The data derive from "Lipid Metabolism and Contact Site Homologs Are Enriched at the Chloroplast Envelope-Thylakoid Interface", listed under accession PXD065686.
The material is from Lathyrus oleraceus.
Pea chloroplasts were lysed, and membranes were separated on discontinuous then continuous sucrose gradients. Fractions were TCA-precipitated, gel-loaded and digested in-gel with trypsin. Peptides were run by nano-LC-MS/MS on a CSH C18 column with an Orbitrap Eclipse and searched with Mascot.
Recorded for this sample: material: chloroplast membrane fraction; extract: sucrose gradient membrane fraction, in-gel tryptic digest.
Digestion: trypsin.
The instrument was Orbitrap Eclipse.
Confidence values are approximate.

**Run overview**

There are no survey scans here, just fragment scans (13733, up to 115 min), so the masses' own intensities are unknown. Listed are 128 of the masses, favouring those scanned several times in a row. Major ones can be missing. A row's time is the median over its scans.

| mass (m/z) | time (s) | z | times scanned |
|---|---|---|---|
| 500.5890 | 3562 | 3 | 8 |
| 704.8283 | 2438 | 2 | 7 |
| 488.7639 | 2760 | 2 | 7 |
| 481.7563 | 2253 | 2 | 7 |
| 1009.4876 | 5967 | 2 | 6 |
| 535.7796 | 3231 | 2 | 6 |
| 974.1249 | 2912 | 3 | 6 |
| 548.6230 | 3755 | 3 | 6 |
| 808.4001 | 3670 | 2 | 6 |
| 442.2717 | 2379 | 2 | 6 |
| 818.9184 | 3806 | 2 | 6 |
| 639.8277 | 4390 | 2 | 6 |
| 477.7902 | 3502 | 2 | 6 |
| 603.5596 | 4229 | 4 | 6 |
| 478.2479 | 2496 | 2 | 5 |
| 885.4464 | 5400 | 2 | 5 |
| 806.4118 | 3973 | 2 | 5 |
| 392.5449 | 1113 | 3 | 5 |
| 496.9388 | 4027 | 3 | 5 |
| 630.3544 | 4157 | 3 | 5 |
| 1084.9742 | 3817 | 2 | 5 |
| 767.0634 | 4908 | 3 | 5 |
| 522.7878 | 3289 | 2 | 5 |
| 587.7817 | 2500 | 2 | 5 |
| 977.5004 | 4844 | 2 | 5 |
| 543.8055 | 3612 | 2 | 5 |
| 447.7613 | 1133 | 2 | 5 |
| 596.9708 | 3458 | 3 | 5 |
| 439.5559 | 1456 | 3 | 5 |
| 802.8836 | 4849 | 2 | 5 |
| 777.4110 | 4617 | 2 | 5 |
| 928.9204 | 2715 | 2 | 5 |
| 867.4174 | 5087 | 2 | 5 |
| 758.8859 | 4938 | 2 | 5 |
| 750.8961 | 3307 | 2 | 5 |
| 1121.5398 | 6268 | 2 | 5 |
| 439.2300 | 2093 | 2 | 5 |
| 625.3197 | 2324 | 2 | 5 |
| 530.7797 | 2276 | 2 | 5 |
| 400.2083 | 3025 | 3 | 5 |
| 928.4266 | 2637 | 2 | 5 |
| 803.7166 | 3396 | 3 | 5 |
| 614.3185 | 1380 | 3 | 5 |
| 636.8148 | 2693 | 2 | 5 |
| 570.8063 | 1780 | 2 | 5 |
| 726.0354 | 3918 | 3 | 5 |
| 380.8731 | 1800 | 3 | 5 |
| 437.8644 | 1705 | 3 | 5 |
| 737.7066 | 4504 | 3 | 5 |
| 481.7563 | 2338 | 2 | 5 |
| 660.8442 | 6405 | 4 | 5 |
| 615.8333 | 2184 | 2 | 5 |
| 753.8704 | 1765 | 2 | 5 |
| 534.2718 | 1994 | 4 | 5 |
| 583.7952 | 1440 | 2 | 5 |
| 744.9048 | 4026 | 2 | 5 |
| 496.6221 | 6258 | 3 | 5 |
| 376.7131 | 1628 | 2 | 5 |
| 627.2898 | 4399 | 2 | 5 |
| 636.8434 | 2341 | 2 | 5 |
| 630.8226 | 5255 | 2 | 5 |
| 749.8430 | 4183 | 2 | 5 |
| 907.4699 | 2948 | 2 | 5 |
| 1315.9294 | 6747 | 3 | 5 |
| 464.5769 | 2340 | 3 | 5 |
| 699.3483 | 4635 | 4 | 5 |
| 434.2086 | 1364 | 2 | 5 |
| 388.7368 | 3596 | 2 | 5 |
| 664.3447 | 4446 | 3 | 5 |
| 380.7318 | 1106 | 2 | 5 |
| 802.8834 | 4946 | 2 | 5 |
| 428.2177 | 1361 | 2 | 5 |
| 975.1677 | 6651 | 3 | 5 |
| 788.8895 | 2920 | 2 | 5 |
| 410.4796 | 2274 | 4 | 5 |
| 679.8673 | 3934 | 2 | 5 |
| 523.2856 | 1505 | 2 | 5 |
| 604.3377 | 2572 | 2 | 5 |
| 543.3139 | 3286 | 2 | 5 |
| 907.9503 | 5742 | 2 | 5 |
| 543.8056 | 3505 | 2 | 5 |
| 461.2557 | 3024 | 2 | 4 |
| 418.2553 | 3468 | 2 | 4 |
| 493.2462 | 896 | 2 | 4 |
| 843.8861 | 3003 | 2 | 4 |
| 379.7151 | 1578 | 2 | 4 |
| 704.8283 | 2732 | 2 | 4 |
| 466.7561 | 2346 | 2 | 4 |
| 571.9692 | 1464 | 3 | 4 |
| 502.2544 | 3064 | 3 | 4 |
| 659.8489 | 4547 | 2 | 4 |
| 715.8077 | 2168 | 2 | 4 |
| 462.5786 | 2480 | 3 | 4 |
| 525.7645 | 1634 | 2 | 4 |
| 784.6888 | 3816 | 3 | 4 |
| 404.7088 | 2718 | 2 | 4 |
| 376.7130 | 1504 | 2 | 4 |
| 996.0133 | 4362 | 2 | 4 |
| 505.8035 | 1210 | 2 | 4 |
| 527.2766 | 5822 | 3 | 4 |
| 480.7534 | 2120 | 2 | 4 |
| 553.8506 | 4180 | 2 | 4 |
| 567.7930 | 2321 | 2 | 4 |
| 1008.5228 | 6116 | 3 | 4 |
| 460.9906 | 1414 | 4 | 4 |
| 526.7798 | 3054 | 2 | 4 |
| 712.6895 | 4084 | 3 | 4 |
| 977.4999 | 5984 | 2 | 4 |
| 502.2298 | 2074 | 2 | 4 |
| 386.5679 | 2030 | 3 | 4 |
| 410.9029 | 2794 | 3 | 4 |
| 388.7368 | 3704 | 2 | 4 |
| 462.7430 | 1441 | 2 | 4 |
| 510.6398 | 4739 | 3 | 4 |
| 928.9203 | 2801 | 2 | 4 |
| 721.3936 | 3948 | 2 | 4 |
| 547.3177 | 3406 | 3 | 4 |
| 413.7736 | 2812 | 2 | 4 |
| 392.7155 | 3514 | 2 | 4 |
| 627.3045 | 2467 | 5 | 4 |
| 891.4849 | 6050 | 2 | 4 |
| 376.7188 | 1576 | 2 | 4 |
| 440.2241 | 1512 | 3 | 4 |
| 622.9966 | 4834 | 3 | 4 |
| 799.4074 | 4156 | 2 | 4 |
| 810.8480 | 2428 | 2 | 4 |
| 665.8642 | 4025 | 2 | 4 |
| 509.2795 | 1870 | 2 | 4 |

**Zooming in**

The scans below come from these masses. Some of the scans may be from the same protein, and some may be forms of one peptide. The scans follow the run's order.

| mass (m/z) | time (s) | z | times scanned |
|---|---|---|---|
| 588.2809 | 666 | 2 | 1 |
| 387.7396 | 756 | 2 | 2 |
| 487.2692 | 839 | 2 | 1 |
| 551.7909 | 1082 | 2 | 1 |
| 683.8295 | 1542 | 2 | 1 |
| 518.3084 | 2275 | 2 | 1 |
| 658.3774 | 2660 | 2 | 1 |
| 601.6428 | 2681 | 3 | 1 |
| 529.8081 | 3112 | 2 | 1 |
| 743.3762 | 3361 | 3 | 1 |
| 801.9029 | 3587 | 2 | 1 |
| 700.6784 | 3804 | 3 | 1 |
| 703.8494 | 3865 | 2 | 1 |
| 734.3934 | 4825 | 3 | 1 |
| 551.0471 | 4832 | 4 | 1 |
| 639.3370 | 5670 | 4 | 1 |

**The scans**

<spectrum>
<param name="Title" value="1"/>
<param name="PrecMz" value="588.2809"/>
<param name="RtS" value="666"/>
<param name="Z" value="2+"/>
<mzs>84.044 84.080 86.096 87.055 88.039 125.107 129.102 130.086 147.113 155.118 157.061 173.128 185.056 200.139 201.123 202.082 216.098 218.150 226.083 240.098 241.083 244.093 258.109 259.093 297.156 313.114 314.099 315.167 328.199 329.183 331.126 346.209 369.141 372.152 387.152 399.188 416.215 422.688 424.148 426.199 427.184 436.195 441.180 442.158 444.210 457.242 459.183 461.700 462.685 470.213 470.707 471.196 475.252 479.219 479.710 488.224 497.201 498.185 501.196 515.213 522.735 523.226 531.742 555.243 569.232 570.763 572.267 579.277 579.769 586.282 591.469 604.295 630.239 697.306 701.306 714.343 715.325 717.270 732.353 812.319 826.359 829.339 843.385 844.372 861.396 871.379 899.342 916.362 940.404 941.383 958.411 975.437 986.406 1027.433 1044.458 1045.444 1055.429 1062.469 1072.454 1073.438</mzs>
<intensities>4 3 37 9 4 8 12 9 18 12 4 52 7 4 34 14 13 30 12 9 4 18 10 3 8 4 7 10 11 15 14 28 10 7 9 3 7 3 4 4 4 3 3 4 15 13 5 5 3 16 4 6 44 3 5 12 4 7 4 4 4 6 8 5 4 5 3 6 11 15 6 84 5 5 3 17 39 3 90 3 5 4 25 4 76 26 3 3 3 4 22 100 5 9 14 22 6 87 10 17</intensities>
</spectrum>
Assignments: 147.113 y1 | 218.150 y2 | 346.209 y3 | 475.252 y4 | 604.295 y5 | 732.353 y6 | 861.396 y7 | 975.437 y8 | 488.224 y8++ | 1062.469 y9 | 531.742 y9++ | 201.123 b2 | 315.167 b3 | 444.210 b4 | 572.267 b5 | 701.306 b6 | 958.411 b8 | 129.102 y1-H2O | 130.086 y1-NH3 | 200.139 y2-H2O | 328.199 y3-H2O | 329.183 y3-NH3 | 457.242 y4-H2O | 586.282 y5-H2O | 714.343 y6-H2O | 715.325 y6-NH3 | 843.385 y7-H2O | 844.372 y7-NH3 | 422.688 y7-NH3++ | 479.219 y8-H2O++ | 479.710 y8-NH3++ | 1044.458 y9-H2O | 1045.444 y9-NH3 | 522.735 y9-H2O++ | 523.226 y9-NH3++ | 297.156 b3-H2O | 426.199 b4-H2O | 427.184 b4-NH3 | 555.243 b5-NH3 | 940.404 b8-H2O | 941.383 b8-NH3 | 173.128 a2 | 416.215 a4 | 579.277 p-H2O++ | 579.769 p-NH3++ | 202.082 int SN | 216.098 int NE-CO | 226.083 int NE-H2O | 240.098 int EQ-H2O | 241.083 int EE-H2O | 244.093 int NE | 258.109 int EQ | 259.093 int EE | 313.114 int SNE-H2O | 331.126 int SNE | 369.141 int EQE-H2O | 372.152 int NEQ | 387.152 int EQE | 459.183 int SNEQ | 501.196 int NEQE | 515.213 int QEEQ | 84.044 imm. E-H2O | 84.080 imm. K-NH3 | 86.096 imm. L/I | 87.055 imm. N
Assignment: LSNEQEEQAK (secure)
Protein: MAR-binding filament-like protein 1-1 (KIW84_074473, A0A9D4ZZZ5)

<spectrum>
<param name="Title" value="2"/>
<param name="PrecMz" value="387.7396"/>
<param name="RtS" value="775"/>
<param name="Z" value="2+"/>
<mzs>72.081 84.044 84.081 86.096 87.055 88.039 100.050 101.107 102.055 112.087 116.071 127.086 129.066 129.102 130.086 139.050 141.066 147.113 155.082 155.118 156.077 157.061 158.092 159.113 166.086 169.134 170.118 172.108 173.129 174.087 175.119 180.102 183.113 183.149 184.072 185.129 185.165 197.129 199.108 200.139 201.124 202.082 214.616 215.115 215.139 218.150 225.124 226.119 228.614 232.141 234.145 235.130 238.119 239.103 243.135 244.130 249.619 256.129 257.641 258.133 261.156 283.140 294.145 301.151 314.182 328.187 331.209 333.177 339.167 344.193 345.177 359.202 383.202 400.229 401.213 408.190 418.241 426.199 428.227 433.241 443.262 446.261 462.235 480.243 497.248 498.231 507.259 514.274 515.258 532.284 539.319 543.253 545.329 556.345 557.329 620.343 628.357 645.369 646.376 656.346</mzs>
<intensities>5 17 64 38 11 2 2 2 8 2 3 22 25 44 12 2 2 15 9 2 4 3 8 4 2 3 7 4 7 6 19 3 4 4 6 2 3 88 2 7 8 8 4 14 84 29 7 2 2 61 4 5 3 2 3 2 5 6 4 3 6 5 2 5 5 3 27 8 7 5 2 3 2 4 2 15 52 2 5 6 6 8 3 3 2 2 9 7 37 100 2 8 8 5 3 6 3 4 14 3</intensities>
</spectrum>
Assignments: 147.113 y1 | 218.150 y2 | 333.177 y3 | 446.261 y4 | 545.329 y5 | 646.376 y6 | 557.329 b5 | 129.102 y1-H2O | 130.086 y1-NH3 | 200.139 y2-H2O | 201.124 y2-NH3 | 539.319 b5-H2O | 101.107 a1 | 72.081 imm. V | 84.081 imm. K-NH3 | 86.096 imm. L/I | 88.039 imm. D
Assignment: KTVLDAK (probable)
Protein: MAR-binding filament-like protein 1-1 (KIW84_074473, A0A9D4ZZZ5)

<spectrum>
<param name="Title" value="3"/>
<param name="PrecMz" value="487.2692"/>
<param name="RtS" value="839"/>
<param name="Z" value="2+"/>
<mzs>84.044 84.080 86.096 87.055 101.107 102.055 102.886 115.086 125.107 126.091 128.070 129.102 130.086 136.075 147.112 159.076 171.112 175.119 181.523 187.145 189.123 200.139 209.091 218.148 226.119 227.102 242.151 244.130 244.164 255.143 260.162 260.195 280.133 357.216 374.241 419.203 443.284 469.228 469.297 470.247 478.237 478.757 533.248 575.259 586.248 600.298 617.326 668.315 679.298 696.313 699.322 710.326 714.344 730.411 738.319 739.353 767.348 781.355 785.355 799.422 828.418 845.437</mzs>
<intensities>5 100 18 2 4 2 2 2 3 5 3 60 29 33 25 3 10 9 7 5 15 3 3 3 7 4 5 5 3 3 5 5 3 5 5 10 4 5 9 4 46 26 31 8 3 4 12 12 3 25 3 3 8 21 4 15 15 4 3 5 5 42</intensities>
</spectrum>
Assignments: 147.112 y1 | 260.195 y2 | 374.241 y3 | 617.326 y5 | 730.411 y6 | 845.437 y7 | 244.130 b2 | 357.216 b3 | 600.298 b5 | 714.344 b6 | 129.102 y1-H2O | 130.086 y1-NH3 | 828.418 y7-NH3 | 226.119 b2-H2O | 227.102 b2-NH3 | 469.228 b4-NH3 | 101.107 a1 | 478.757 p-NH3++ | 84.044 imm. E-H2O | 84.080 imm. K-NH3 | 86.096 imm. L/I | 87.055 imm. N | 102.055 imm. E
Assignment: KDLENNLK (secure)
Protein: MAR-binding filament-like protein 1-1 (KIW84_074473, A0A9D4ZZZ5)

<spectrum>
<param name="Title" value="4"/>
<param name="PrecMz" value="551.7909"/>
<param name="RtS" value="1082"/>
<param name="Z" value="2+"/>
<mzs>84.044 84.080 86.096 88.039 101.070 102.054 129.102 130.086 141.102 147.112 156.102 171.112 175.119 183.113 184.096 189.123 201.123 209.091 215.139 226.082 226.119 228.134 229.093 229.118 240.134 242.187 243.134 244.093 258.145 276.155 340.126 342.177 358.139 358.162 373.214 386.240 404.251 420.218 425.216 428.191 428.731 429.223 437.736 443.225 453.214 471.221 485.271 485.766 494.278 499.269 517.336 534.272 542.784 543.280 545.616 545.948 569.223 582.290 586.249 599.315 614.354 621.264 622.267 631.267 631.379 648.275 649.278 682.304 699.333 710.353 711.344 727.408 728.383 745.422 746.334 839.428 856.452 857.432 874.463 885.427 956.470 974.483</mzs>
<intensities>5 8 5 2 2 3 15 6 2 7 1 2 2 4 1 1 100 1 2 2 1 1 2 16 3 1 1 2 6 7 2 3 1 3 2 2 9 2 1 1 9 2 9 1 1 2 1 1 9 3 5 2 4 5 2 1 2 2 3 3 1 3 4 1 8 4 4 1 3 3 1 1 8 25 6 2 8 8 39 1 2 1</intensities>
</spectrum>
Assignments: 147.112 y1 | 276.155 y2 | 404.251 y3 | 517.336 y4 | 631.379 y5 | 745.422 y6 | 373.214 y6++ | 874.463 y7 | 437.736 y7++ | 494.278 y8++ | 229.118 b2 | 358.162 b3 | 586.249 b5 | 699.333 b6 | 956.470 b8 | 129.102 y1-H2O | 130.086 y1-NH3 | 258.145 y2-H2O | 386.240 y3-H2O | 614.354 y5-NH3 | 727.408 y6-H2O | 856.452 y7-H2O | 857.432 y7-NH3 | 428.731 y7-H2O++ | 429.223 y7-NH3++ | 485.271 y8-H2O++ | 485.766 y8-NH3++ | 569.223 b5-NH3 | 682.304 b6-NH3 | 88.039 a1 | 201.123 a2 | 542.784 p-H2O++ | 543.280 p-NH3++ | 215.139 int LE-CO | 226.082 int EN-H2O | 228.134 int NL | 229.093 int NN | 242.187 int LK | 243.134 int LE | 244.093 int EN | 340.126 int ENN-H2O | 342.177 int NNL | 358.139 int ENN | 471.221 int LENN | 84.044 imm. E-H2O | 84.080 imm. K-NH3 | 86.096 imm. L/I | 102.054 imm. E
Assignment: DLENNLKEK (secure)
Protein: MAR-binding filament-like protein 1-1 (KIW84_074473, A0A9D4ZZZ5)

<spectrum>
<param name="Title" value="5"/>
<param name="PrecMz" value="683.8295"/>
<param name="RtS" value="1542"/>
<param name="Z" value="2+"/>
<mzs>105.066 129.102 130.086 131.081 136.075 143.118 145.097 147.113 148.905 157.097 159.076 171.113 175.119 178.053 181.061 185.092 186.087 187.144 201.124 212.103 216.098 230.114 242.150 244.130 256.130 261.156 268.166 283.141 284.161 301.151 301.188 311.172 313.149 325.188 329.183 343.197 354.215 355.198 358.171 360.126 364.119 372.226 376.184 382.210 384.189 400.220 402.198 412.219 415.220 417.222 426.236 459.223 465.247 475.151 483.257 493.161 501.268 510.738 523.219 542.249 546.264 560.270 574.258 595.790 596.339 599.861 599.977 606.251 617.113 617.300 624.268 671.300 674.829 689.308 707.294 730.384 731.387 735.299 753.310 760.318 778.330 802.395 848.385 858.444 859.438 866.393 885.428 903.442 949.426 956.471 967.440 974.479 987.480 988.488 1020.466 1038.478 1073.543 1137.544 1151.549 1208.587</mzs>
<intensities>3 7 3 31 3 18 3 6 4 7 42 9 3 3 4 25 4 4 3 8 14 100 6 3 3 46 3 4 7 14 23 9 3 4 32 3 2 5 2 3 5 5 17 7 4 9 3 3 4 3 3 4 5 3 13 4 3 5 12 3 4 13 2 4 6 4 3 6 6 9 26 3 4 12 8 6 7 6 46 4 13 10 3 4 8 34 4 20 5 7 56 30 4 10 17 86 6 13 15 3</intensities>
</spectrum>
Assignments: 147.113 y1 | 261.156 y2 | 376.184 y3 | 523.219 y4 | 624.268 y5 | 753.310 y6 | 866.393 y7 | 967.440 y8 | 1038.478 y9 | 1137.544 y10 | 1208.587 y11 | 159.076 b2 | 230.114 b3 | 329.183 b4 | 400.220 b5 | 501.268 b6 | 129.102 y1-H2O | 130.086 y1-NH3 | 244.130 y2-NH3 | 358.171 y3-H2O | 459.223 y4-CH4SO | 606.251 y5-H2O | 689.308 y6-CH4SO | 735.299 y6-H2O | 802.395 y7-CH4SO | 848.385 y7-H2O | 903.442 y8-CH4SO | 949.426 y8-H2O | 974.479 y9-CH4SO | 1020.466 y9-H2O | 510.738 y9-H2O++ | 1073.543 y10-CH4SO | 560.270 y10-H2O++ | 595.790 y11-H2O++ | 212.103 b3-H2O | 311.172 b4-H2O | 382.210 b5-H2O | 483.257 b6-H2O | 596.339 b7-H2O | 131.081 a2 | 301.188 a4 | 372.226 a5 | 674.829 p-H2O++ | 143.118 int AV-CO | 171.113 int AV | 242.150 int AAV | 343.197 int AVAT | 364.119 int TM(+15.99)N(+0.98) | 415.220 int ATIE | 493.161 int ETM(+15.99)N(+0.98)
Assignment: SAAVATIETM(+15.99)N(+0.98)NK (probable)
Protein: MAR-binding filament-like protein 1-1 (KIW84_074473, A0A9D4ZZZ5)

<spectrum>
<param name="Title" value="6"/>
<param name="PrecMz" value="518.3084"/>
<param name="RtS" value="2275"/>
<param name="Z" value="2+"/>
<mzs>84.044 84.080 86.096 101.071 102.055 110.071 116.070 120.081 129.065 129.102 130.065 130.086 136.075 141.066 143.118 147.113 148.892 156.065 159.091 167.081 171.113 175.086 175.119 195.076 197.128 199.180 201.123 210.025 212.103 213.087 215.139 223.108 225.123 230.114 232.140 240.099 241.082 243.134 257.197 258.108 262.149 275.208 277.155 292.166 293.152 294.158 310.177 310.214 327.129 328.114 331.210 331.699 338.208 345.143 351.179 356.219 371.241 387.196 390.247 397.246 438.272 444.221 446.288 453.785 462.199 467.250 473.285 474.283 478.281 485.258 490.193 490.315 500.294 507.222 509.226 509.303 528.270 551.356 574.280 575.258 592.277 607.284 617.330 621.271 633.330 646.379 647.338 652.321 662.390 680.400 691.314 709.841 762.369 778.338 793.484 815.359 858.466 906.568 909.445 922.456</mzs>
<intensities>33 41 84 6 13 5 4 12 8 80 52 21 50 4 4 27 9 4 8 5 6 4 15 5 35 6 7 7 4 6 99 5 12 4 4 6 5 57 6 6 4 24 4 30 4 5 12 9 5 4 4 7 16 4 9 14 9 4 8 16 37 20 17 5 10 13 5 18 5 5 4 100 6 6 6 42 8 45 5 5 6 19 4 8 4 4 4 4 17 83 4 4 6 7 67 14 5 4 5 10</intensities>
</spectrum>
Assignments: 147.113 y1 | 275.208 y2 | 438.272 y3 | 551.356 y4 | 680.400 y5 | 793.484 y6 | 397.246 y6++ | 906.568 y7 | 453.785 y7++ | 243.134 b2 | 356.219 b3 | 485.258 b4 | 129.102 y1-H2O | 130.086 y1-NH3 | 257.197 y2-H2O | 662.390 y5-H2O | 331.699 y5-H2O++ | 225.123 b2-H2O | 338.208 b3-H2O | 467.250 b4-H2O | 102.055 a1 | 215.139 a2 | 509.303 p-H2O++ | 277.155 int IY | 292.166 int YK | 84.044 imm. E-H2O | 84.080 imm. K-NH3 | 86.096 imm. L/I | 136.075 imm. Y
Assignment: ELIEIYKK (secure)
Protein: MAR-binding filament-like protein 1-1 (KIW84_074473, A0A9D4ZZZ5)

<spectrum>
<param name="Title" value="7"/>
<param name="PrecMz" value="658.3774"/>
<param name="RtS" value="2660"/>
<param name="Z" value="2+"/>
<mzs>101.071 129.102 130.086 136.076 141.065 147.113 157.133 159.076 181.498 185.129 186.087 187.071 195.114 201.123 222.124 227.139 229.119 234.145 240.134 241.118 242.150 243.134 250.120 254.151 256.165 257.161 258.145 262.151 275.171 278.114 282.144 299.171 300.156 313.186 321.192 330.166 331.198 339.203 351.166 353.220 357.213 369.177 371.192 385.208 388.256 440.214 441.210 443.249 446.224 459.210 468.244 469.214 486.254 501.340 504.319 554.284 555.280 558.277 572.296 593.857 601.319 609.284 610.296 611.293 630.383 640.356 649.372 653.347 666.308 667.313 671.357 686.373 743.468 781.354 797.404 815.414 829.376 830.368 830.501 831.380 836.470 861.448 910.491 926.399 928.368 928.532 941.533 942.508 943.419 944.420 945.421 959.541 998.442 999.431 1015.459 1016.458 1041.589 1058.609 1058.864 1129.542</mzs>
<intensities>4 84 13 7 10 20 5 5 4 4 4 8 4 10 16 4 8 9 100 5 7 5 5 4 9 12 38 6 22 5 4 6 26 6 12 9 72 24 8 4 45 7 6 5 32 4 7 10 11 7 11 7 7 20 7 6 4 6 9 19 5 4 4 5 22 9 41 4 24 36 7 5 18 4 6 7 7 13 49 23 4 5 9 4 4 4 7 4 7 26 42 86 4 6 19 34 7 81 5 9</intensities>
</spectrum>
Assignments: 147.113 y1 | 275.171 y2 | 388.256 y3 | 501.340 y4 | 630.383 y5 | 743.468 y6 | 830.501 y7 | 959.541 y8 | 1058.609 y9 | 593.857 y10++ | 258.145 b2 | 357.213 b3 | 486.254 b4 | 686.373 b6 | 815.414 b7 | 1041.589 b9 | 129.102 y1-H2O | 130.086 y1-NH3 | 257.161 y2-H2O | 941.533 y8-H2O | 942.508 y8-NH3 | 240.134 b2-H2O | 241.118 b2-NH3 | 339.203 b3-H2O | 468.244 b4-H2O | 555.280 b5-H2O | 797.404 b7-H2O | 910.491 b8-H2O | 649.372 p-H2O++ | 201.123 int SI | 229.119 int VE | 242.150 int LQ | 243.134 int IE | 330.166 int ESI | 443.249 int SIEI | 459.210 int ESIE | 101.071 imm. Q
Assignment: EKVESIEILQK (secure)
Protein: MAR-binding filament-like protein 1-1 (KIW84_074473, A0A9D4ZZZ5)

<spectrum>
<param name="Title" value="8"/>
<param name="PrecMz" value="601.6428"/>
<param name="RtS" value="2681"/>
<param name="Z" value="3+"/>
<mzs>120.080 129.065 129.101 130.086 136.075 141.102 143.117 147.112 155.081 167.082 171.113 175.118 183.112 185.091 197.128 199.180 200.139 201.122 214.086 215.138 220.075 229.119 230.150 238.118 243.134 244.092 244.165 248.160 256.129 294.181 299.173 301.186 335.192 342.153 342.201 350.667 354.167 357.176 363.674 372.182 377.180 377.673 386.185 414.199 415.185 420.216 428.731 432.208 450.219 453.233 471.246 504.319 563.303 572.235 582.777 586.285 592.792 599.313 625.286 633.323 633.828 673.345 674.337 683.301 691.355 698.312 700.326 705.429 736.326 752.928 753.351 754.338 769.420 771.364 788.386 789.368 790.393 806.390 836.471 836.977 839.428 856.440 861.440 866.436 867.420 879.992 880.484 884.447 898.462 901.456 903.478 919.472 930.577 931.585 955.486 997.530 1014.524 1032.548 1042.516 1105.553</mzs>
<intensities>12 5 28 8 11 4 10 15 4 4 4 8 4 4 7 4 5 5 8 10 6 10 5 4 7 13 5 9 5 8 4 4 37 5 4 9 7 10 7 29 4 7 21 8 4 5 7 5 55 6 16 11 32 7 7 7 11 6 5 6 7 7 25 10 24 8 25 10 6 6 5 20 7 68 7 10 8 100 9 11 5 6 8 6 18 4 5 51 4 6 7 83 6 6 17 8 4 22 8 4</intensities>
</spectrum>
Assignments: 147.112 y1 | 248.160 y2 | 335.192 y3 | 450.219 y4 | 563.303 y5 | 691.355 y6 | 806.390 y7 | 919.472 y8 | 1032.548 y9 | 673.345 y12++ | 866.436 y15++ | 200.139 b2 | 586.285 b5 | 700.326 b6 | 350.667 b6++ | 771.364 b7 | 386.185 b7++ | 884.447 b8 | 997.530 b9 | 129.101 y1-H2O | 130.086 y1-NH3 | 230.150 y2-H2O | 432.208 y4-H2O | 674.337 y6-NH3 | 788.386 y7-H2O | 789.368 y7-NH3 | 901.456 y8-H2O | 183.112 b2-NH3 | 683.301 b6-NH3 | 342.153 b6-NH3++ | 753.351 b7-H2O | 754.338 b7-NH3 | 377.180 b7-H2O++ | 377.673 b7-NH3++ | 867.420 b8-NH3 | 301.186 a3 | 201.122 int ID-CO | 229.119 int ID | 244.092 int DQ | 299.173 int NAL | 342.201 int LID | 357.176 int IDQ
Assignment: AKEEQNALIDQLN(+0.98)STK (secure)
Protein: MAR-binding filament-like protein 1-1 (KIW84_074473, A0A9D4ZZZ5)

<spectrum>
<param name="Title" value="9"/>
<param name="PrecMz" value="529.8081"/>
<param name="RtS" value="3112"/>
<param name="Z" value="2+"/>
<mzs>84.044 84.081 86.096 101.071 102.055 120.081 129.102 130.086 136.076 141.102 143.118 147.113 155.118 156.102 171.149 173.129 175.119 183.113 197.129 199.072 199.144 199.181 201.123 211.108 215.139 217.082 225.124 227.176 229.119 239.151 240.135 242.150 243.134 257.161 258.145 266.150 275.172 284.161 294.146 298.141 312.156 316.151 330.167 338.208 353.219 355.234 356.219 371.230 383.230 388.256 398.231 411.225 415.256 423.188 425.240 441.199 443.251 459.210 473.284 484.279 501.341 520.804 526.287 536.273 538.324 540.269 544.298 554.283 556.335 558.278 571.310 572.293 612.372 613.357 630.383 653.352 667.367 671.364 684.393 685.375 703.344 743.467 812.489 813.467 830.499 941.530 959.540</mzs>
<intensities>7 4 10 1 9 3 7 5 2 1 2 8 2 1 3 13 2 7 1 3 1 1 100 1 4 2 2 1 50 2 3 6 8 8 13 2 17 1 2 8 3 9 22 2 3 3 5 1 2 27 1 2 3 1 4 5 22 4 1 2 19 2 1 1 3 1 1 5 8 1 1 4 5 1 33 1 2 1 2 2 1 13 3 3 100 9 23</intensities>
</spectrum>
Relative to scan 7, the neutral mass is about 257.14 Da lighter. The peaks in common include scan 7's y1, y2, y3, y4, y5, y6, y7 and y8. Shifted by that mass: scan 7's b4 to 229.119 (b2 here), b7 to 558.278 (b5 here).
Assignments: 147.113 y1 | 275.172 y2 | 388.256 y3 | 501.341 y4 | 630.383 y5 | 743.467 y6 | 830.499 y7 | 959.540 y8 | 229.119 b2 | 316.151 b3 | 558.278 b5 | 671.364 b6 | 129.102 y1-H2O | 130.086 y1-NH3 | 257.161 y2-H2O | 258.145 y2-NH3 | 371.230 y3-NH3 | 612.372 y5-H2O | 613.357 y5-NH3 | 812.489 y7-H2O | 813.467 y7-NH3 | 941.530 y8-H2O | 211.108 b2-H2O | 298.141 b3-H2O | 411.225 b4-H2O | 540.269 b5-H2O | 653.352 b6-H2O | 201.123 a2 | 520.804 p-H2O++ | 199.072 int ES-H2O | 199.181 int IL-CO | 215.139 int IE-CO | 217.082 int ES | 225.124 int IE-H2O | 227.176 int IL | 242.150 int LQ | 243.134 int IE | 312.156 int ESI-H2O | 330.167 int ESI | 338.208 int IEI-H2O | 355.234 int ILQ | 356.219 int IEI | 443.251 int SIEI | 459.210 int ESIE | 484.279 int EILQ | 84.044 imm. E-H2O | 84.081 imm. K-NH3 | 86.096 imm. L/I | 101.071 imm. Q | 102.055 imm. E
Assignment: VESIEILQK (secure)
Protein: MAR-binding filament-like protein 1-1 (KIW84_074473, A0A9D4ZZZ5)

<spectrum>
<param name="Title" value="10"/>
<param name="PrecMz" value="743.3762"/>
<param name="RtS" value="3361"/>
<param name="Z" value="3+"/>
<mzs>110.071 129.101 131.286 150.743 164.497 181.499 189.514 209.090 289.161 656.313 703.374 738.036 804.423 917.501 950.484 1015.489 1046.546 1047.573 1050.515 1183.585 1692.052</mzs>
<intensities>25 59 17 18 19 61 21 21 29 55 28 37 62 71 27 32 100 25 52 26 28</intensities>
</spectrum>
Assignments: 289.161 y2 | 703.374 y6 | 804.423 y7 | 917.501 y8 | 1046.546 y9 | 950.484 y17++ | 1050.515 y19++ | 656.313 b12++ | 110.071 imm. H
Assignment: KAEAELQSTSHELTATLENR (probable)
Protein: MAR-binding filament-like protein 1-1 (KIW84_074473, A0A9D4ZZZ5)

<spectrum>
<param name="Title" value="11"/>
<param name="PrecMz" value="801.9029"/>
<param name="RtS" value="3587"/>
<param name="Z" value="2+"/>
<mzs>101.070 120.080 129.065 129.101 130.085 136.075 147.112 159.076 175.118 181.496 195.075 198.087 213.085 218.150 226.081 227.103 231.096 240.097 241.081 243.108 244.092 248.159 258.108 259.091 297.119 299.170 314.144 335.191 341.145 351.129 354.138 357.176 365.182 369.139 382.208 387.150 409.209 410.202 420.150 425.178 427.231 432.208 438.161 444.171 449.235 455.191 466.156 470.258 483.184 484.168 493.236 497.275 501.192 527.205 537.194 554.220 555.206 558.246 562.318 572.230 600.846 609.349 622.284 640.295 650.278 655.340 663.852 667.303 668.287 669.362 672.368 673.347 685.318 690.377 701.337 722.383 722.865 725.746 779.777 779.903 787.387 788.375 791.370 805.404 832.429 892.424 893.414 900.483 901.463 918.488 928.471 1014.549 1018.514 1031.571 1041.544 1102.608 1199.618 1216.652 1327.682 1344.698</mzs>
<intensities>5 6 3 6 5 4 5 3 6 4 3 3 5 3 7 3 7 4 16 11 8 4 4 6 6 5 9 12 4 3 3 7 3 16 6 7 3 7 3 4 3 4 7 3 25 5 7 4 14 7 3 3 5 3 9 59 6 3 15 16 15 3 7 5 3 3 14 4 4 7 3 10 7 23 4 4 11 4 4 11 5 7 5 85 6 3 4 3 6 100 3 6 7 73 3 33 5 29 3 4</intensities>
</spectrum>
Against scan 8, the neutral mass is about 200.12 Da lighter. The peaks in common include that scan's y1, y2 and y3.
Assignments: 147.112 y1 | 248.159 y2 | 335.191 y3 | 449.235 y4 | 562.318 y5 | 690.377 y6 | 805.404 y7 | 918.488 y8 | 1031.571 y9 | 1102.608 y10 | 1216.652 y11 | 1344.698 y12 | 259.091 b2 | 387.150 b3 | 501.192 b4 | 572.230 b5 | 685.318 b6 | 129.101 y1-H2O | 130.085 y1-NH3 | 432.208 y4-NH3 | 672.368 y6-H2O | 673.347 y6-NH3 | 787.387 y7-H2O | 788.375 y7-NH3 | 900.483 y8-H2O | 901.463 y8-NH3 | 1014.549 y9-NH3 | 1199.618 y11-NH3 | 1327.682 y12-NH3 | 663.852 y12-H2O++ | 241.081 b2-H2O | 369.139 b3-H2O | 483.184 b4-H2O | 484.168 b4-NH3 | 554.220 b5-H2O | 555.206 b5-NH3 | 667.303 b6-H2O | 668.287 b6-NH3 | 231.096 a2 | 240.097 int EQ-H2O | 243.108 int QN | 244.092 int DQ | 258.108 int EQ | 299.170 int NAL | 314.144 int QNA | 357.176 int IDQ | 427.231 int QNAL | 470.258 int LIDQ | 101.070 imm. Q
Assignment: EEQNALIDQLNSTK (secure)
Protein: MAR-binding filament-like protein 1-1 (KIW84_074473, A0A9D4ZZZ5)

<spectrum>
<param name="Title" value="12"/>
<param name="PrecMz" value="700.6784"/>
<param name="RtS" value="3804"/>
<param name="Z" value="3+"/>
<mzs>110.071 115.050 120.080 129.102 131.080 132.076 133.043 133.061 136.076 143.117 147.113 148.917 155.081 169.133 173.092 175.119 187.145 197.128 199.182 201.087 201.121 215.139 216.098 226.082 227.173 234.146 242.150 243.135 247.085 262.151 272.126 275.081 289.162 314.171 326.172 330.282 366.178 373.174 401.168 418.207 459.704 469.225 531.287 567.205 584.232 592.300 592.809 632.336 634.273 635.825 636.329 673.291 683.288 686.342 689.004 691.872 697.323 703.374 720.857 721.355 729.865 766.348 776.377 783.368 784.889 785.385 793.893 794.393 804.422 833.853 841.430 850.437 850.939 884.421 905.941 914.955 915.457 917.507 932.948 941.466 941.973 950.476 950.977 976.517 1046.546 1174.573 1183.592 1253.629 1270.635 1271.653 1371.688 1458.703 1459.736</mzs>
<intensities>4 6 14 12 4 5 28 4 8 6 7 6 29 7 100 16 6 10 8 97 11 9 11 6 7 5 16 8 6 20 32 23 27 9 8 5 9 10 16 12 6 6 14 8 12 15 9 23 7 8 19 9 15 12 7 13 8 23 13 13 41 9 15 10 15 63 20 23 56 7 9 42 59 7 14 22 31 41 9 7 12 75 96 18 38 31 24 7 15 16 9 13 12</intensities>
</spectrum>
Relative to scan 10, this peptide measures about 128.09 Da lighter. Recurring here: scan 10's y2, y6, y7, y8, y9 and y17++.
Assignments: 175.119 y1 | 289.162 y2 | 418.207 y3 | 531.287 y4 | 632.336 y5 | 703.374 y6 | 804.422 y7 | 917.507 y8 | 1046.546 y9 | 1183.592 y10 | 592.300 y10++ | 1270.635 y11 | 635.825 y11++ | 1371.688 y12 | 686.342 y12++ | 1458.703 y13 | 729.865 y13++ | 793.893 y14++ | 850.437 y15++ | 914.955 y16++ | 950.476 y17++ | 201.087 b2 | 272.126 b3 | 401.168 b4 | 785.385 b15++ | 1253.629 y11-NH3 | 720.857 y13-H2O++ | 721.355 y13-NH3++ | 784.889 y14-H2O++ | 841.430 y15-H2O++ | 905.941 y16-H2O++ | 941.466 y17-H2O++ | 941.973 y17-NH3++ | 776.377 b15-H2O++ | 173.092 a2 | 373.174 a4 | 187.145 int LT-CO | 197.128 int LT-H2O | 215.139 int LT | 216.098 int QS | 242.150 int LQ | 243.135 int EL | 314.171 int AEL | 110.071 imm. H | 794.393 y14++ iso1 | 850.939 y15++ iso1 | 915.457 y16++ iso1 | 950.977 y17++ iso1
Assignment: AEAELQSTSHELTATLENR (secure)
Protein: MAR-binding filament-like protein 1-1 (KIW84_074473, A0A9D4ZZZ5)

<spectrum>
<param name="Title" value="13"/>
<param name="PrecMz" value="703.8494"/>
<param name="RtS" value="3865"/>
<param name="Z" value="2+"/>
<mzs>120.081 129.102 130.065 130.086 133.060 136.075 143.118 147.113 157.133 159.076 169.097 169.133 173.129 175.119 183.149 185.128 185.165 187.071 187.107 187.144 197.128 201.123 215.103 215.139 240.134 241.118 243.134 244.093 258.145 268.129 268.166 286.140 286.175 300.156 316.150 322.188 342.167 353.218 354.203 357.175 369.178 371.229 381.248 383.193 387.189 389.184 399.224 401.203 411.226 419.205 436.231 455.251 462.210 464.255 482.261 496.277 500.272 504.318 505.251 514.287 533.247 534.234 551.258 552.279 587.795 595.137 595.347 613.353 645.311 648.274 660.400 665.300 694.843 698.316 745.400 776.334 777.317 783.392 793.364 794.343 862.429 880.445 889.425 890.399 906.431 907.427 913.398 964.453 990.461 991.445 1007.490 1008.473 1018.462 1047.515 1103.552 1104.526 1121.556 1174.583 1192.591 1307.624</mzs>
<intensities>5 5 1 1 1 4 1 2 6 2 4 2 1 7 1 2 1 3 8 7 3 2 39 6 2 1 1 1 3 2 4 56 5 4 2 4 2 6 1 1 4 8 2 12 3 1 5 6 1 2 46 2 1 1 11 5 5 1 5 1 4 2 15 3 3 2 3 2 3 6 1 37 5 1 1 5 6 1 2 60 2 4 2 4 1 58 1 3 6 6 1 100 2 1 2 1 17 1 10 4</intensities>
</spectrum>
Assignments: 175.119 y1 | 322.188 y2 | 436.231 y3 | 551.258 y4 | 665.300 y5 | 794.343 y6 | 907.427 y7 | 1008.473 y8 | 1121.556 y9 | 1192.591 y10 | 1307.624 y11 | 215.103 b2 | 286.140 b3 | 399.224 b4 | 500.272 b5 | 613.353 b6 | 419.205 y3-NH3 | 533.247 y4-H2O | 534.234 y4-NH3 | 648.274 y5-NH3 | 776.334 y6-H2O | 777.317 y6-NH3 | 889.425 y7-H2O | 890.399 y7-NH3 | 990.461 y8-H2O | 991.445 y8-NH3 | 1103.552 y9-H2O | 1104.526 y9-NH3 | 552.279 y9-H2O++ | 1174.583 y10-H2O | 587.795 y10-H2O++ | 645.311 y11-H2O++ | 268.129 b3-H2O | 482.261 b5-H2O | 595.347 b6-H2O | 187.107 a2 | 258.145 a3 | 371.229 a4 | 694.843 p-H2O++ | 157.133 int AL-CO | 159.076 int DA-CO | 185.128 int AL | 187.071 int DA | 187.144 int LT-CO | 197.128 int LT-H2O | 215.139 int LT | 243.134 int LE | 244.093 int EN | 268.166 int ALT-H2O | 286.175 int ALT | 300.156 int DAL | 357.175 int LEN | 401.203 int DALT | 120.081 imm. F
Assignment: VDALTLENN(+0.98)NFR (secure)
Protein: MAR-binding filament-like protein 1-1 (KIW84_074473, A0A9D4ZZZ5)

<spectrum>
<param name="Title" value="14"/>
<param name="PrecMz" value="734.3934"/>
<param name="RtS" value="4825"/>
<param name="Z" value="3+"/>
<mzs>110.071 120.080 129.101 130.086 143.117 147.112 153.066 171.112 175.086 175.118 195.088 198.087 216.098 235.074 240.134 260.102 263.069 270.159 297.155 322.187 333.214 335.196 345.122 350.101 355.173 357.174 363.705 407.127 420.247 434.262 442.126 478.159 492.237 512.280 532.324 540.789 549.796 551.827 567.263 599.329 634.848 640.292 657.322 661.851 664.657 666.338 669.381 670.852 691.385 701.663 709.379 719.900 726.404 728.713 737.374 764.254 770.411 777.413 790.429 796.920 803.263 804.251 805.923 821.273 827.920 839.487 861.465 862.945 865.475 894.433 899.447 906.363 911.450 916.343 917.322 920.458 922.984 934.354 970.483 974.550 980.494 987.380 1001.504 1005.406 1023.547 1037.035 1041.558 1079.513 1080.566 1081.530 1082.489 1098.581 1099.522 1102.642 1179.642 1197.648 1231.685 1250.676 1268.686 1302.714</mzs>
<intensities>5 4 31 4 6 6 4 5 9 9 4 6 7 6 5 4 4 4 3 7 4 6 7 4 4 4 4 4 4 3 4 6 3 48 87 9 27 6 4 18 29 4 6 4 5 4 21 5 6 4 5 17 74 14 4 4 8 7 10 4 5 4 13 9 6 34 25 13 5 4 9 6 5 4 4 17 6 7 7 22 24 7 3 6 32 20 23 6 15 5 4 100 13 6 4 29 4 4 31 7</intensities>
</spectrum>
Assignments: 147.112 y1 | 333.214 y3 | 434.262 y4 | 790.429 y7 | 861.465 y8 | 974.550 y9 | 1102.642 y10 | 551.827 y10++ | 1231.685 y11 | 1302.714 y12 | 865.475 y16++ | 922.984 y17++ | 980.494 y18++ | 1037.035 y19++ | 657.322 b6 | 770.411 b7 | 899.447 b8 | 970.483 b9 | 1099.522 b10 | 670.852 b12++ | 827.920 b15++ | 129.101 y1-H2O | 130.086 y1-NH3 | 640.292 b6-NH3 | 1081.530 b10-H2O | 1082.489 b10-NH3 | 661.851 b12-H2O++ | 728.713 p-NH3+++ | 357.174 int NLE
Assignment: KLDDANLEAEKLANELTSVK (secure)
Protein: MAR-binding filament-like protein 1-1 (KIW84_074473, A0A9D4ZZZ5)

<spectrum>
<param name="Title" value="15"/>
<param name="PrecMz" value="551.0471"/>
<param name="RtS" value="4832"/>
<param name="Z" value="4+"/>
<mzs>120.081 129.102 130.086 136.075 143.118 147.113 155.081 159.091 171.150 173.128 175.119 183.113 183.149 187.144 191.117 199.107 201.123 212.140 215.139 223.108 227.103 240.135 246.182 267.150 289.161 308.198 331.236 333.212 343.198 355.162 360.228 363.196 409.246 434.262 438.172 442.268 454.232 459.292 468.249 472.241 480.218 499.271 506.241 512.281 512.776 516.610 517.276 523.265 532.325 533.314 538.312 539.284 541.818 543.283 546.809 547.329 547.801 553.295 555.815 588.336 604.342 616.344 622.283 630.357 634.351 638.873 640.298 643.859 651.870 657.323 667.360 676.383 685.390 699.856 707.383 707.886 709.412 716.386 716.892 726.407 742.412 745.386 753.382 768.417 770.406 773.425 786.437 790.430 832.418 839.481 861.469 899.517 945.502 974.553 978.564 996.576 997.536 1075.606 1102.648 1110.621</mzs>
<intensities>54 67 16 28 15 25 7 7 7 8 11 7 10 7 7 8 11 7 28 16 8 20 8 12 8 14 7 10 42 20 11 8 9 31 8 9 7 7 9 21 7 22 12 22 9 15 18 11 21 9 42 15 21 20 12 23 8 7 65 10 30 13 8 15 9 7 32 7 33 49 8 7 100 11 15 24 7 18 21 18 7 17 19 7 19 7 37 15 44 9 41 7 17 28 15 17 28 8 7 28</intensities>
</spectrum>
The same neutral mass as scan 14, in a different charge state and at about the same time. Recurring here: scan 14's b7, y1, y3, y4, y7, y8, y9 and y10.
Assignments: 147.113 y1 | 246.182 y2 | 333.212 y3 | 434.262 y4 | 676.383 y6 | 790.430 y7 | 861.469 y8 | 974.553 y9 | 1102.648 y10 | 616.344 y11++ | 651.870 y12++ | 716.386 y13++ | 472.241 b4 | 543.283 b5 | 657.323 b6 | 770.406 b7 | 129.102 y1-H2O | 130.086 y1-NH3 | 707.383 y13-H2O++ | 454.232 b4-H2O | 640.298 b6-NH3 | 753.382 b7-NH3 | 742.412 a7 | 442.268 int AEKL | 707.886 y13-H2O++ iso1 | 716.892 y13++ iso1
Assignment: KLDDANLEAEKLANELTSVK (secure)
Protein: MAR-binding filament-like protein 1-1 (KIW84_074473, A0A9D4ZZZ5)

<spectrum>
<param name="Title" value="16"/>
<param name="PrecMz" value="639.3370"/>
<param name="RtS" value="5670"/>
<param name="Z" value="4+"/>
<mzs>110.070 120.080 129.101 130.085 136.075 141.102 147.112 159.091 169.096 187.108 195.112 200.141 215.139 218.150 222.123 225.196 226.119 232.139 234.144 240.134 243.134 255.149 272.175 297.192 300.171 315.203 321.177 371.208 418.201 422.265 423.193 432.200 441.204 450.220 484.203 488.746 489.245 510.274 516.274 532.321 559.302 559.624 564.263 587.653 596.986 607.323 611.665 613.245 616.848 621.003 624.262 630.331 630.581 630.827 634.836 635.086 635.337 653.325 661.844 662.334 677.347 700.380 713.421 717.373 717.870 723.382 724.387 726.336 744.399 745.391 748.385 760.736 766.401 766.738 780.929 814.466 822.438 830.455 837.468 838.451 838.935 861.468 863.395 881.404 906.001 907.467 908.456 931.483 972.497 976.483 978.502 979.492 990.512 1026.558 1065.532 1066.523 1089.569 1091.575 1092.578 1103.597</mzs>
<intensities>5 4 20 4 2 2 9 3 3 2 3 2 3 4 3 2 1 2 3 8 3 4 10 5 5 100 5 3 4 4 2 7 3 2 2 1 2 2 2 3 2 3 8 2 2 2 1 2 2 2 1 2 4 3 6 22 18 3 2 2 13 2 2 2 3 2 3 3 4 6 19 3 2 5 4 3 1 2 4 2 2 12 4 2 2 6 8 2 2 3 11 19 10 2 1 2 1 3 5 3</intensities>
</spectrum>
Assignments: 147.112 y1 | 234.144 y2 | 321.177 y3 | 450.220 y4 | 564.263 y5 | 677.347 y6 | 748.385 y7 | 861.468 y8 | 990.512 y9 | 1103.597 y10 | 724.387 y13++ | 780.929 y14++ | 837.468 y15++ | 906.001 y16++ | 723.382 y19+++ | 766.401 y20+++ | 881.404 b7 | 441.204 b7++ | 745.391 b19+++ | 129.101 y1-H2O | 130.085 y1-NH3 | 972.497 y9-H2O | 240.134 b2-H2O | 484.203 b4-H2O | 613.245 b5-H2O | 726.336 b6-H2O | 863.395 b7-H2O | 976.483 b8-H2O | 488.746 b8-H2O++ | 1089.569 b9-H2O | 653.325 b11-H2O++ | 717.373 b12-H2O++ | 634.836 p-H2O++++ | 635.086 p-NH3++++ | 110.070 imm. H | 635.337 p-NH3++++ iso1 | 717.870 b12-H2O++ iso1 | 766.738 y20+++ iso1
Assignment: EKEDELHLLTDKLELALNESSK (secure)
Protein: MAR-binding filament-like protein 1-1 (KIW84_074473, A0A9D4ZZZ5)

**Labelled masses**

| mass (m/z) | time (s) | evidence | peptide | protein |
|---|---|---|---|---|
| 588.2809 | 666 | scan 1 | LSNEQEEQAK | MAR-binding filament-like protein 1-1 (A0A9D4ZZZ5) |
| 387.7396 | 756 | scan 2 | KTVLDAK | MAR-binding filament-like protein 1-1 (A0A9D4ZZZ5) |
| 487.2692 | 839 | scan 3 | KDLENNLK | MAR-binding filament-like protein 1-1 (A0A9D4ZZZ5) |
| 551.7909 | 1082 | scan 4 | DLENNLKEK | MAR-binding filament-like protein 1-1 (A0A9D4ZZZ5) |
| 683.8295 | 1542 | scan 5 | SAAVATIETM(+15.99)N(+0.98)NK | MAR-binding filament-like protein 1-1 (A0A9D4ZZZ5) |
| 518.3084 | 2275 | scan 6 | ELIEIYKK | MAR-binding filament-like protein 1-1 (A0A9D4ZZZ5) |
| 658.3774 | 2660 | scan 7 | EKVESIEILQK | MAR-binding filament-like protein 1-1 (A0A9D4ZZZ5) |
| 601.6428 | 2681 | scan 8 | AKEEQNALIDQLN(+0.98)STK | MAR-binding filament-like protein 1-1 (A0A9D4ZZZ5) |
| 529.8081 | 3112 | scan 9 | VESIEILQK | MAR-binding filament-like protein 1-1 (A0A9D4ZZZ5) |
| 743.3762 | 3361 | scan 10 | KAEAELQSTSHELTATLENR | MAR-binding filament-like protein 1-1 (A0A9D4ZZZ5) |
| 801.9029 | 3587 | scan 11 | EEQNALIDQLNSTK | MAR-binding filament-like protein 1-1 (A0A9D4ZZZ5) |
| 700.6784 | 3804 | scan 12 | AEAELQSTSHELTATLENR | MAR-binding filament-like protein 1-1 (A0A9D4ZZZ5) |
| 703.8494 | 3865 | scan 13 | VDALTLENN(+0.98)NFR | MAR-binding filament-like protein 1-1 (A0A9D4ZZZ5) |
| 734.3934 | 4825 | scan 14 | KLDDANLEAEKLANELTSVK | MAR-binding filament-like protein 1-1 (A0A9D4ZZZ5) |
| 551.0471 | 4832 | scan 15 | KLDDANLEAEKLANELTSVK | MAR-binding filament-like protein 1-1 (A0A9D4ZZZ5) |
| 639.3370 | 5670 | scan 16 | EKEDELHLLTDKLELALNESSK | MAR-binding filament-like protein 1-1 (A0A9D4ZZZ5) |

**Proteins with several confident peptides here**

- Scans 1, 2, 3, 4, 5, 6, 7, 8, 9, 10, 11, 12, 13, 14, 15 and 16: 15 peptides of MAR-binding filament-like protein 1-1 (KIW84_074473, A0A9D4ZZZ5). These scans cover residues 248-260, 279-288, 293-308, 347-365, 444-455, 475-481, 485-506, 591-610, 615-634 and 640-647 of its 829 residues.